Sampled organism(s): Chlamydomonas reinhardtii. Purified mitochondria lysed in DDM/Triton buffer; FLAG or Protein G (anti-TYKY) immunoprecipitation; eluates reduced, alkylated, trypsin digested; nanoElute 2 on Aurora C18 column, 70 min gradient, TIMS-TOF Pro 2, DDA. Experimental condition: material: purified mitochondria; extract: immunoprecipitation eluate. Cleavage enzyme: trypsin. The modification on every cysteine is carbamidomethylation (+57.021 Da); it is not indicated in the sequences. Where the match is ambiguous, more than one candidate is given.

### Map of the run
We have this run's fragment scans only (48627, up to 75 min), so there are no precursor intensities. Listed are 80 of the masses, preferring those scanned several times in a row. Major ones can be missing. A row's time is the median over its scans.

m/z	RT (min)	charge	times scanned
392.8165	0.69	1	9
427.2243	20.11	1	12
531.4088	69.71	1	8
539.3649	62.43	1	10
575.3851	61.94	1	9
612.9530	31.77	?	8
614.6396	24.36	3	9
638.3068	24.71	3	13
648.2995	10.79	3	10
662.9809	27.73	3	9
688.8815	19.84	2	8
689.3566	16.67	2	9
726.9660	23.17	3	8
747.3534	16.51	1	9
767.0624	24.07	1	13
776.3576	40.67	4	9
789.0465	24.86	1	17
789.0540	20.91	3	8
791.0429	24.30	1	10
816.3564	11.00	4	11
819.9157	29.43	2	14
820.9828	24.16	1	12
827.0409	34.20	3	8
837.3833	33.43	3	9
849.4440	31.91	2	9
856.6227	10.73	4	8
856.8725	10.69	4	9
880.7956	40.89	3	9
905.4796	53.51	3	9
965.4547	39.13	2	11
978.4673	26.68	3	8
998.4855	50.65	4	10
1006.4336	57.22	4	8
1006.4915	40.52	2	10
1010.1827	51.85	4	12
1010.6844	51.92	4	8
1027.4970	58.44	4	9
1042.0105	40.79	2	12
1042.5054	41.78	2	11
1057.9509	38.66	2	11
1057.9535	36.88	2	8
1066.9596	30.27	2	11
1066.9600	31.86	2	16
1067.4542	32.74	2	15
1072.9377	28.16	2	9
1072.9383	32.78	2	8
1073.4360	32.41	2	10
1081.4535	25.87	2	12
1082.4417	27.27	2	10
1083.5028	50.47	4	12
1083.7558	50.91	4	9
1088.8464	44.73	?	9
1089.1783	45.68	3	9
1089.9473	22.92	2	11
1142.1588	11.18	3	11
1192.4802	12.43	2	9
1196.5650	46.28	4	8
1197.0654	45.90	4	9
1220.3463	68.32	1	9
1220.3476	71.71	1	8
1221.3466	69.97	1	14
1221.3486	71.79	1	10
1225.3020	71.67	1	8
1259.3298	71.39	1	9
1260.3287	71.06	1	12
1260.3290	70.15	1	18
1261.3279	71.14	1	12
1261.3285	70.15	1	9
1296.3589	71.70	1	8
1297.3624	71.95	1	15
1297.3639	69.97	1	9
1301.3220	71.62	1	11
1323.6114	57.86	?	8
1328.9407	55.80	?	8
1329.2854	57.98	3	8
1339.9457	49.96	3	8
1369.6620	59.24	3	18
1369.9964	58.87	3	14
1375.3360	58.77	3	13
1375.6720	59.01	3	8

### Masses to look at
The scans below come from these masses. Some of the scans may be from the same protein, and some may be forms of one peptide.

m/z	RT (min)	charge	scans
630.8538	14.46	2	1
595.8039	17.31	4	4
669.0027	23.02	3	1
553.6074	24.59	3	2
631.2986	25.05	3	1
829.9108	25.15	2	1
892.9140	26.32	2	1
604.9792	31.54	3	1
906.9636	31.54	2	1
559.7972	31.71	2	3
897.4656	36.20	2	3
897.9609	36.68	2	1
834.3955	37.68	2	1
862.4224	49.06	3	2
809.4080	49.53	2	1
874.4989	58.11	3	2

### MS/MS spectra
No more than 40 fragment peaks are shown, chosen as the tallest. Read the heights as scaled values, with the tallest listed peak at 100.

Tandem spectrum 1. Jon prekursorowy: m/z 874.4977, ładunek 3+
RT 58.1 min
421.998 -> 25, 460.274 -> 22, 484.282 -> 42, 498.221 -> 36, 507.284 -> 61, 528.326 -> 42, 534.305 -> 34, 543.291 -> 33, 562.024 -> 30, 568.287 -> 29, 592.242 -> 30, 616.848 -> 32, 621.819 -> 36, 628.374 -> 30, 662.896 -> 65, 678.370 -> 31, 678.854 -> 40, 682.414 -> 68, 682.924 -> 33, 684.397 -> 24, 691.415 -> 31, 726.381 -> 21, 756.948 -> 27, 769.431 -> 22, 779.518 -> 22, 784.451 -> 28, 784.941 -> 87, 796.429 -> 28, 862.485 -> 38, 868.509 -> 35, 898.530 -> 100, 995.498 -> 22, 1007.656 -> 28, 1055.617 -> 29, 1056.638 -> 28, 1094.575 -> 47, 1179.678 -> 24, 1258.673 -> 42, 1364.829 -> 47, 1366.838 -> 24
Identified fragments:
460.274 → y4+
898.530 → y8+
682.414 → y13++
769.431 → b7+
1258.673 → b11+
678.370 → b12++ +P
784.451 → b14++ +LV
862.485 → b16++ +GV
995.498 → b9-NH3+
1094.575 → b10-NH3+
726.381 → b13-NH3++
868.509 → precursor-H2O+++
Putative peptide: IIKDVAENEVFPLVGVDPLIEIAK - 90%
Source protein: Citrate synthase (CHLRE_03g149100v5, A0A2K3DVJ7)

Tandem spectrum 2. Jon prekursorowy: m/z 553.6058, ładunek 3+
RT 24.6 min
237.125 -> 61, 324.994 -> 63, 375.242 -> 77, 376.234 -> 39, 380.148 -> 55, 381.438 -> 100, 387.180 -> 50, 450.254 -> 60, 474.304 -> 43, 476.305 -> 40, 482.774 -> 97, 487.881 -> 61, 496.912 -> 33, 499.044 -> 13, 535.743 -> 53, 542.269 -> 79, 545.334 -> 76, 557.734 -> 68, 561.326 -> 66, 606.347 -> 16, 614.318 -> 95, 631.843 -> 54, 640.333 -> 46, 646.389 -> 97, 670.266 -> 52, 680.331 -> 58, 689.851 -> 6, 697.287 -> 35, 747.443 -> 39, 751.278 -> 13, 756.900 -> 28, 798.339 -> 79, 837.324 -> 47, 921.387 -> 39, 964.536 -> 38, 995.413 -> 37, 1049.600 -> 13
Identified fragments:
375.242 → y3+ +ISR
474.304 → y4+ +V
545.334 → y5+ +A
646.389 → y6+ +T
747.443 → y7+ +T
640.333 → y12++
380.148 → b3+ +TYD
697.287 → b6+ +PGY
798.339 → b7+ +T
995.413 → b9-H2O+
237.125 → a2+
Putative peptide: TYDPGYTNTTAVISR - 99%
Source protein: Citrate synthase (CHLRE_03g149100v5, A0A2K3DVJ7)

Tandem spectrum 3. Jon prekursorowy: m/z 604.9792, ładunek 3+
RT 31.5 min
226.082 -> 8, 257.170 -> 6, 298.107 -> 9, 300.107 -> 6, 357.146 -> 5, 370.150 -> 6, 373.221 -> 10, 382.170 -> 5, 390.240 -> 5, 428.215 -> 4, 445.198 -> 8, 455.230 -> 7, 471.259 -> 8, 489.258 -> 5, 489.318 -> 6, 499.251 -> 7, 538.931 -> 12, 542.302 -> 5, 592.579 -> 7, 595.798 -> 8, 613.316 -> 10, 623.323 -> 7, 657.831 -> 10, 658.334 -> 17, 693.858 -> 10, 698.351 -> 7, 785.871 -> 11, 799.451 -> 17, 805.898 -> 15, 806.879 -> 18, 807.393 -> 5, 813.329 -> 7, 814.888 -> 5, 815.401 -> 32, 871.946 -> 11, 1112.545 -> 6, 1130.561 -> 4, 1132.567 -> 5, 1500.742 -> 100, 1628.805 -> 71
Identified fragments:
390.240 → y3+ +SRK
489.318 → y4+ +V
799.451 → y6+ +YF
1130.561 → y9+ +SDE
657.831 → y11++ +AL
1500.742 → y13+ +DA
1628.805 → y14+ +Q
814.888 → y14++
428.215 → b4+
499.251 → b5+ +A
373.221 → y3-NH3+
1112.545 → y9-H2O+
613.316 → y10-H2O++
805.898 → y14-H2O++
471.259 → a5+
445.198 → LSDE internal
Putative peptide: ALQDAALSDEYFVSRK - 99%
Source protein: Citrate synthase (CHLRE_03g149100v5, A0A2K3DVJ7)

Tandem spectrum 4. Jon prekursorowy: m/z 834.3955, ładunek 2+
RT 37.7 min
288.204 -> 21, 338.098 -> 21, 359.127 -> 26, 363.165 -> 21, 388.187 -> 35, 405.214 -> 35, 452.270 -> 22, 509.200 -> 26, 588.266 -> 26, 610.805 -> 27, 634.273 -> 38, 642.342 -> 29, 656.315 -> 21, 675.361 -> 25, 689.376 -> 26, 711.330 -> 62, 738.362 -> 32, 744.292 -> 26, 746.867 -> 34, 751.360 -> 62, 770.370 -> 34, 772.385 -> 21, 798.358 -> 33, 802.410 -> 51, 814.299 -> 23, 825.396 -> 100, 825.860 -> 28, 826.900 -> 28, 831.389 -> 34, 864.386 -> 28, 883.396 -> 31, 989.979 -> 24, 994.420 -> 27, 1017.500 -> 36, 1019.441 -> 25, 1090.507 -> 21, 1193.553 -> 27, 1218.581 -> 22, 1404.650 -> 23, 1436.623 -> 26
Identified fragments:
1017.500 → y9+
770.370 → y13++
405.214 → b3+ +QLY
994.420 → b8+
711.330 → b12++
772.385 → y7-NH3+
388.187 → b3-NH3+
1218.581 → b10-NH3+
1404.650 → b12-NH3+
825.396 → precursor-H2O++
Putative peptide: QLYMDVEDKIEGVE - 90%
Source protein: magnesium chelatase (CHLRE_07g325500v5, A8I7P5)

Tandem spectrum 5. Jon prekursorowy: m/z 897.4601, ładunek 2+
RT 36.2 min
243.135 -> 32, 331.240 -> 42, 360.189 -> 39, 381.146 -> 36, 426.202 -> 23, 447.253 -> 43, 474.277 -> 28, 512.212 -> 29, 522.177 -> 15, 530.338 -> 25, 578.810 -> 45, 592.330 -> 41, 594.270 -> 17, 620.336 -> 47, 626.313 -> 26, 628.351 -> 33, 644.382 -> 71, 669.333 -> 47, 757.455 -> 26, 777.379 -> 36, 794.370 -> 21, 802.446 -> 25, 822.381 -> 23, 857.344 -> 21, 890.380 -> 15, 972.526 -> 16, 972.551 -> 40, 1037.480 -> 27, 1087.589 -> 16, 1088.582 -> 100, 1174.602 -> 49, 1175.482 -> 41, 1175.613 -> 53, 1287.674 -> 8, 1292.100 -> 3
Identified fragments:
331.240 → y3+ +ALK
530.338 → y5+ +AQ
644.382 → y6+ +N
757.455 → y7+ +I
972.551 → y10+ +GGT
1087.589 → y11+ +D
1174.602 → y12+ +S
1287.674 → y13+ +I
620.336 → b5+
822.381 → b7+ +SD
1037.480 → b10+ +GGT
578.810 → y12-H2O++
360.189 → b3-H2O+
1175.613 → y12+ M+1
Putative peptide: YTLEISDGGTINAQALK - 90%
Source protein: Citrate synthase (CHLRE_03g149100v5, A0A2K3DVJ7)

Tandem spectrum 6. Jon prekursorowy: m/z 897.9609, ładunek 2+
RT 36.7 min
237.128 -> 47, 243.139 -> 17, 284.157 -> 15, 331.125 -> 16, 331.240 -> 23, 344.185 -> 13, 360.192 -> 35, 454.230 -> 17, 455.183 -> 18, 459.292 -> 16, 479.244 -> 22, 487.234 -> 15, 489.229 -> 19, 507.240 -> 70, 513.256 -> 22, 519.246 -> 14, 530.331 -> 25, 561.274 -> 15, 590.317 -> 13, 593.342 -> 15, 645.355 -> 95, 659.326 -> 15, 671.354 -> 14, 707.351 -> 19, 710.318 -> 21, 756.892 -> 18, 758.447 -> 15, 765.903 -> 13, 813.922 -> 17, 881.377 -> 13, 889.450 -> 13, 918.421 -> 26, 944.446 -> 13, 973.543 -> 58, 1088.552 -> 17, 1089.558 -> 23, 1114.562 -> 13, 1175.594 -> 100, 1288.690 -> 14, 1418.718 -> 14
Compared with scan 5, the neutral mass is about 1.00 Da heavier. Shared peaks include scan 5's y3+ and y5+. Shifted by that mass: scan 5's y7+ to 758.447, y10+ to 973.543, y12+ to 1175.594, y13+ to 1288.690.
Identified fragments:
331.240 → y3+ +ALK
459.292 → y4+ +Q
530.331 → y5+ +A
645.355 → y6+ +N(deam)
758.447 → y7+ +I
973.543 → y10+ +GGT
1088.552 → y11+ +D
1175.594 → y12+ +S
1288.690 → y13+ +I
765.903 → y15++ +LE
507.240 → b4+
707.351 → b6+ +IS
756.892 → y15-H2O++
360.192 → b3-H2O+
489.229 → b4-H2O+
918.421 → b9-H2O+
237.128 → a2+
889.450 → precursor-NH3++
331.125 → DGGT internal
1089.558 → y11+ M+1
Putative peptide: YTLEISDGGTIN(deam)AQALK - 99%
Source protein: Citrate synthase (CHLRE_03g149100v5, A0A2K3DVJ7)

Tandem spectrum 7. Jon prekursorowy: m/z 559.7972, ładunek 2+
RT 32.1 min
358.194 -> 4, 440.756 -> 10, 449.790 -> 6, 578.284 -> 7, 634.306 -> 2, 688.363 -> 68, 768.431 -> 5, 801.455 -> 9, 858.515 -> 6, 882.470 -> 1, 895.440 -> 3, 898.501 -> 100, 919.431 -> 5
Identified fragments:
688.363 → y6+
801.455 → y7+ +I
898.501 → y8+ +P
440.756 → y8-H2O++
Putative peptide: GYPIEELAAR - 90%
Source protein: Citrate synthase (CHLRE_03g149100v5, A0A2K3DVJ7)

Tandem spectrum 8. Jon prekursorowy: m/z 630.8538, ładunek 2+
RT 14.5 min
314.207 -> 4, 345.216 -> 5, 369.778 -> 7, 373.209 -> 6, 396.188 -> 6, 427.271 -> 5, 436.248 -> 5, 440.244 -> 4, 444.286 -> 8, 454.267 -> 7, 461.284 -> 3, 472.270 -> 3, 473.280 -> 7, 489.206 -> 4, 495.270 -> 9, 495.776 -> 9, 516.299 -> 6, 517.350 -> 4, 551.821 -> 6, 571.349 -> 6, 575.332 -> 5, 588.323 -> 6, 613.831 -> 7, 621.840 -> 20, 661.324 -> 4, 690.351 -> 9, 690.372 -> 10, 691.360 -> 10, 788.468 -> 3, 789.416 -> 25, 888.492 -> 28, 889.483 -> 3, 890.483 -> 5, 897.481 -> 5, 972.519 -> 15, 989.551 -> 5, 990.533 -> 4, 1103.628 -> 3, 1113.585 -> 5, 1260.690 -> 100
Identified fragments:
461.284 → y4+
575.332 → y5+ +N
690.351 → y6+ +D
789.416 → y7+ +V
888.492 → y8+ +V
989.551 → y9+ +T
495.270 → y9++
551.821 → y10++ +L
373.209 → b4+
472.270 → b5+ +V
571.349 → b6+ +V
972.519 → y9-NH3+
454.267 → b5-H2O+
345.216 → a4+
444.286 → a5+
621.840 → precursor-H2O++
1260.690 → precursor+
314.207 → LTV internal
495.776 → y9++ M+1
Putative peptide: GTLTVVDNRTGK - 99%
Source protein: Citrate synthase (CHLRE_03g149100v5, A0A2K3DVJ7)

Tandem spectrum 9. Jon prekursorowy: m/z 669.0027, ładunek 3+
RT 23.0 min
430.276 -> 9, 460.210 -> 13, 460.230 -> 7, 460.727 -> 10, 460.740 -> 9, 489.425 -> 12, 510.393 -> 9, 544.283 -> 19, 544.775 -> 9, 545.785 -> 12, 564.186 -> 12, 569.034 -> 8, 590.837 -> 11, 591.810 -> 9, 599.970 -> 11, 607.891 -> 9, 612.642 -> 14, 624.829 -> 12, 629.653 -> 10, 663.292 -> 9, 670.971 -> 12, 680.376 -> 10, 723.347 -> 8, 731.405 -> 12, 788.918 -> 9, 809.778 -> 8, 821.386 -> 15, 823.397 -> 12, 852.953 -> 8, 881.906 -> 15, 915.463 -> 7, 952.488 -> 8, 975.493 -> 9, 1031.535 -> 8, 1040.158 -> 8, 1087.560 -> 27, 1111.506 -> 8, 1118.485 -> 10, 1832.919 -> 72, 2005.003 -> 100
Identified fragments:
821.386 → y7+
1031.535 → y9+ +LP
680.376 → y12++ +LSK
1832.919 → y17+
952.488 → y18++ +A
1087.560 → b11+
544.283 → b11++
2005.003 → precursor+
Putative peptide: TAEGADTLSKLPPSNAYNR - 90%
Source protein: Citrate synthase (CHLRE_03g149100v5, A0A2K3DVJ7)

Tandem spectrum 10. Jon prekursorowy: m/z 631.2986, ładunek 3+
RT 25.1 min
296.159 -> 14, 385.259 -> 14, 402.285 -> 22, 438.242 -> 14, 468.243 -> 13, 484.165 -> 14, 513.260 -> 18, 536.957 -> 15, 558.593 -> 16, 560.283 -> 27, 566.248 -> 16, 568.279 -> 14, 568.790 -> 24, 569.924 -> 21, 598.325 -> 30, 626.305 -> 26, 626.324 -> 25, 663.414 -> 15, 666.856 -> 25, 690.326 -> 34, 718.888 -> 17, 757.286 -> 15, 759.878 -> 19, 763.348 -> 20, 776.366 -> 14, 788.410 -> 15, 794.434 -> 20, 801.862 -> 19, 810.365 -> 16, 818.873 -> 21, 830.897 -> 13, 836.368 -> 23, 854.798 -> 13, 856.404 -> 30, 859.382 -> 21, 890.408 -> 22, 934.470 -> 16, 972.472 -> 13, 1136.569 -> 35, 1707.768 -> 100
Identified fragments:
402.285 → y3+ +VRK
794.434 → y6+ +MNF
568.279 → y9++ +PDE
690.326 → y11++ +DE
818.873 → y13++ +EQ
1707.768 → y14+ +A
569.924 → y14+++
513.260 → b5+
385.259 → y3-NH3+
810.365 → y13-NH3++
836.368 → b8-H2O+
Putative peptide: LAAEQDEPDEMNFVRK - 55%
Source protein: magnesium chelatase (CHLRE_07g325500v5, A8I7P5), if the peptide is right

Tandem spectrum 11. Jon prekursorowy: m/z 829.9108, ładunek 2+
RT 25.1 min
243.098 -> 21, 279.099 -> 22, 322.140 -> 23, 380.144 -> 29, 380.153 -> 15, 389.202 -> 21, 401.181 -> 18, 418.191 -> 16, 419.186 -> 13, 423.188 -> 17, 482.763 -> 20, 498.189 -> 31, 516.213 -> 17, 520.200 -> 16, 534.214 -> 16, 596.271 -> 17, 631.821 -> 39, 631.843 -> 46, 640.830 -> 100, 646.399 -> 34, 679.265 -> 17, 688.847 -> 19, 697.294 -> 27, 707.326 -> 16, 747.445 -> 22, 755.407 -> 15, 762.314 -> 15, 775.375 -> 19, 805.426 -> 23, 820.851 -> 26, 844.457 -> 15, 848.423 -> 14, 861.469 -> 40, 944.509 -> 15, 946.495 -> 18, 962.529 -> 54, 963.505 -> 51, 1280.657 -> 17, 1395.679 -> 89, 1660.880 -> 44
Same neutral mass as scan 2, in a different charge state. The peaks in common include scan 2's b3+, b6+, y6+ and y7+.
Identified fragments:
646.399 → y6+
747.445 → y7+ +T
861.469 → y8+ +N
962.529 → y9+ +T
380.144 → b3+ +TYD
534.214 → b5+ +PG
697.294 → b6+ +Y
844.457 → y8-NH3+
944.509 → y9-H2O+
631.821 → y12-NH3++
688.847 → y13-H2O++
516.213 → b5-H2O+
679.265 → b6-H2O+
322.140 → GYT internal
418.191 → TNTT internal
Putative peptide: TYDPGYTNTTAVISR - 90%
Source protein: Citrate synthase (CHLRE_03g149100v5, A0A2K3DVJ7)

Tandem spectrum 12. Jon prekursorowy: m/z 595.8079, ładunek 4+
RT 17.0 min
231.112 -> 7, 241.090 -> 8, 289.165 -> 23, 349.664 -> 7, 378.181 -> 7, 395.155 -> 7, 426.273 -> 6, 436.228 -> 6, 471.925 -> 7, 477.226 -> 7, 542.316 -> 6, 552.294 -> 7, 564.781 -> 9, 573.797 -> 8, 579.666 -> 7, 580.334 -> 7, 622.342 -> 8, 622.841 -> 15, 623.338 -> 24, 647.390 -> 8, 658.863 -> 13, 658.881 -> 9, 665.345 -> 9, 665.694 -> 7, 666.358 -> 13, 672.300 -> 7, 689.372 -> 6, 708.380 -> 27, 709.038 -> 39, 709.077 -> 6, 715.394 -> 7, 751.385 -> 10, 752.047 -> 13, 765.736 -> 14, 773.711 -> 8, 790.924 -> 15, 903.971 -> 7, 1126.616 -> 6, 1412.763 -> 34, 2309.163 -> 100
Identified fragments:
289.165 → y2+ +NR
622.841 → y12++
1412.763 → y14+ +PA
790.924 → y16++ +PA
579.666 → y17+++ +R
622.342 → y18+++ +Q
665.345 → y19+++ +E
708.380 → y20+++ +E
751.385 → y21+++ +E
2309.163 → y22+ +G
Putative peptide: AGEEEQRPAPAGGRGTLTVVDNR - 90%
Source protein: Citrate synthase (CHLRE_03g149100v5, A0A2K3DVJ7)

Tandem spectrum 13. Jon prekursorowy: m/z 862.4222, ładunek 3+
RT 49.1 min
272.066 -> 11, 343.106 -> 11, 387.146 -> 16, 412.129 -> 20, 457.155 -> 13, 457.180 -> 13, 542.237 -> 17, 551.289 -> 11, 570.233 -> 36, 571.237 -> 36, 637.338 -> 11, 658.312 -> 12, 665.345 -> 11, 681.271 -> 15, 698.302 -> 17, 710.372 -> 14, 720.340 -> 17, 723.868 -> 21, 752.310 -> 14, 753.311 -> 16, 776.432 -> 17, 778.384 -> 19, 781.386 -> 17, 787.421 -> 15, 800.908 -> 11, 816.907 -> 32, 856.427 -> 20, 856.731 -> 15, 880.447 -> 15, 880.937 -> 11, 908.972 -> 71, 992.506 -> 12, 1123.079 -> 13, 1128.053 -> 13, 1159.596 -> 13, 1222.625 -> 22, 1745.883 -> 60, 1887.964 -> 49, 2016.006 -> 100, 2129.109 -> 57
Identified fragments:
776.432 → y7+
723.868 → y13++
781.386 → y14++ +D
816.907 → y15++ +A
1745.883 → y16+ +I
908.972 → y17++ +A
1887.964 → y18+ +A
2016.006 → y19+ +Q
2129.109 → y20+ +L
272.066 → b2+ +(pyro)-QC
343.106 → b3+ +A
457.155 → b4+ +N
570.233 → b5+ +L
698.302 → b6+ +Q
551.289 → y10-NH3++
681.271 → b6-NH3+
752.310 → b7-NH3+
542.237 → a5+
856.427 → precursor-H2O+++
856.731 → precursor-NH3+++
Putative peptide: (pyro)-QCANLQAAIADAEQRGEMALKDAK - 90%

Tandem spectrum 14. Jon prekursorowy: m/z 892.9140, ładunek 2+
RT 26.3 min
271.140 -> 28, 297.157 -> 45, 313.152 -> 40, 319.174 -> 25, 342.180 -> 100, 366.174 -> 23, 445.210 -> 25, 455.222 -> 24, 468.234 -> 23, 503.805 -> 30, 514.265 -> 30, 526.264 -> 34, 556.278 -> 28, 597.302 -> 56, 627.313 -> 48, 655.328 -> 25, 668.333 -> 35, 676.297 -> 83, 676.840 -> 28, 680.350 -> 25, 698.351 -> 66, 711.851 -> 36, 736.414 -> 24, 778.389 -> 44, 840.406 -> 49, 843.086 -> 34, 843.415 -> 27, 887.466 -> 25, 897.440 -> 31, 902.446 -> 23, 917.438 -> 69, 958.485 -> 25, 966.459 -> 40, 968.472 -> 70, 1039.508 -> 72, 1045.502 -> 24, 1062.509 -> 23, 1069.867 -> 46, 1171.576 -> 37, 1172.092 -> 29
Identified fragments:
319.174 → y3+ +SGR
676.297 → y6+ +NNE
917.438 → y9+ +GAL
1045.502 → y10+ +Q
Putative peptide: AYNYLDQGALNNESGR - 90%
Source protein: ATP-dependent Clp protease proteolytic subunit (clpP, P42380)
Probable second peptide in the scan: GAAAAPSAGAATAAPSAGAAAAAGTEGEYTDIPHSQIRR [z=4] - b4+ 271.140, b5+ 342.180, b7+ 526.264, b8+ 597.302, b12+ 897.440

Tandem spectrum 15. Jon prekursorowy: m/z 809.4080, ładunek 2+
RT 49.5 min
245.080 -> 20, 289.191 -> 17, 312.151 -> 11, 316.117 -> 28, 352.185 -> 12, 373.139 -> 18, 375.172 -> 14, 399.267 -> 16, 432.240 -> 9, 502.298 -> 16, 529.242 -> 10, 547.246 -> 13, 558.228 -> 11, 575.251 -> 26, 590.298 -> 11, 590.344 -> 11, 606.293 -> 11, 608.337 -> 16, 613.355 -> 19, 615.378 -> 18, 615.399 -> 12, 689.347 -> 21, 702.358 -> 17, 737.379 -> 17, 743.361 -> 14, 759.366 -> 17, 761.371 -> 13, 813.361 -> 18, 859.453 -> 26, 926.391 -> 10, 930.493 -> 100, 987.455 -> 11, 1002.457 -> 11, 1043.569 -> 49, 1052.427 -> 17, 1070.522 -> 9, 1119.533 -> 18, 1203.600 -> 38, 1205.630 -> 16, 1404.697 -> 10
Identified fragments:
289.191 → y3+ +AAK
502.298 → y5+ +VN
615.378 → y6+ +L
859.453 → y8+ +DE
930.493 → y9+ +A
1043.569 → y10+ +L
1203.600 → y11+ +C
702.358 → y13++ +AE
575.251 → b5+
759.366 → b7+ +LA
Putative peptide: TIAECLADELVNAAK - 99%
Source protein: Small ribosomal subunit protein uS7 domain-containing protein (CHLRE_06g290950v5, A0A2K3DQA6)

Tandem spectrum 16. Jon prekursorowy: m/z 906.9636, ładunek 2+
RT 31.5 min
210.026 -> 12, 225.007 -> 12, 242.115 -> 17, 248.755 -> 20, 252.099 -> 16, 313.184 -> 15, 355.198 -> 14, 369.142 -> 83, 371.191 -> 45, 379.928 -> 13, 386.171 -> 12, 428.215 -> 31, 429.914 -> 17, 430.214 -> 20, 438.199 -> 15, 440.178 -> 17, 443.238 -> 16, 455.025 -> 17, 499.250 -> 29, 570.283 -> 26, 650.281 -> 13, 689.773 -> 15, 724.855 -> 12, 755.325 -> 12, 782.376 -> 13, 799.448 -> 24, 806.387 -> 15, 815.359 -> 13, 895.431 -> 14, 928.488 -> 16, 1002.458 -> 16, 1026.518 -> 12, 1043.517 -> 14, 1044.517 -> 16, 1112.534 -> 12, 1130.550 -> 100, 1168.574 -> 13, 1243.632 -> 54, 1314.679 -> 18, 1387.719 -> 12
Same neutral mass as scan 3, in a different charge state and at about the same time. Shared peaks include scan 3's b4+, b5+, y6+ and y9+.
Identified fragments:
799.448 → y6+
928.488 → y7+ +E
1043.517 → y8+ +D
1130.550 → y9+ +S
1243.632 → y10+ +L
1314.679 → y11+ +A
313.184 → b3+ +ALQ
428.215 → b4+ +D
499.250 → b5+ +A
570.283 → b6+ +A
1112.534 → y9-H2O+
806.387 → y14-NH3++
371.191 → DAAL internal
1044.517 → y8+ M+1
Putative peptide: ALQDAALSDEYFVSRK - 99%
Source protein: Citrate synthase (CHLRE_03g149100v5, A0A2K3DVJ7)

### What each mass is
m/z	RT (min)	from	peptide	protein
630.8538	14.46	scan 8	GTLTVVDNRTGK	Citrate synthase (A0A2K3DVJ7)
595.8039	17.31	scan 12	AGEEEQRPAPAGGRGTLTVVDNR	Citrate synthase (A0A2K3DVJ7)
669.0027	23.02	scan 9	TAEGADTLSKLPPSNAYNR	Citrate synthase (A0A2K3DVJ7)
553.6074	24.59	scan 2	TYDPGYTNTTAVISR	Citrate synthase (A0A2K3DVJ7)
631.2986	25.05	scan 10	LAAEQDEPDEMNFVRK (uncertain)	magnesium chelatase (A8I7P5), if the peptide is right
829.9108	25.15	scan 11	TYDPGYTNTTAVISR	Citrate synthase (A0A2K3DVJ7)
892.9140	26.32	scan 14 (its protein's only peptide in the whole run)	AYNYLDQGALNNESGR	clpP (rests on one peptide)
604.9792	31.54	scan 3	ALQDAALSDEYFVSRK	Citrate synthase (A0A2K3DVJ7)
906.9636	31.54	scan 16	ALQDAALSDEYFVSRK	Citrate synthase (A0A2K3DVJ7)
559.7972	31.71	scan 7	GYPIEELAAR	Citrate synthase (A0A2K3DVJ7)
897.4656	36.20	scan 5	YTLEISDGGTINAQALK	Citrate synthase (A0A2K3DVJ7)
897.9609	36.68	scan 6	YTLEISDGGTIN(deam)AQALK	Citrate synthase (A0A2K3DVJ7)
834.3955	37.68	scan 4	QLYMDVEDKIEGVE	magnesium chelatase (A8I7P5)
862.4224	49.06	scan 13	(pyro)-QCANLQAAIADAEQRGEMALKDAK	-
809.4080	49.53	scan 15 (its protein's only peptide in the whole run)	TIAECLADELVNAAK	Small ribosomal subunit protein uS7 domain-containing protein (A0A2K3DQA6) (rests on one peptide)
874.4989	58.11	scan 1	IIKDVAENEVFPLVGVDPLIEIAK	Citrate synthase (A0A2K3DVJ7)

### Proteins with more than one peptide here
- Scans 1, 2, 3, 5, 6, 7, 8, 9, 11, 12 and 16: 8 peptides of Citrate synthase (CHLRE_03g149100v5, A0A2K3DVJ7). These scans cover residues 21-46, 48-64, 77-91, 106-115, 358-397 and 469-487 of its 495 residues.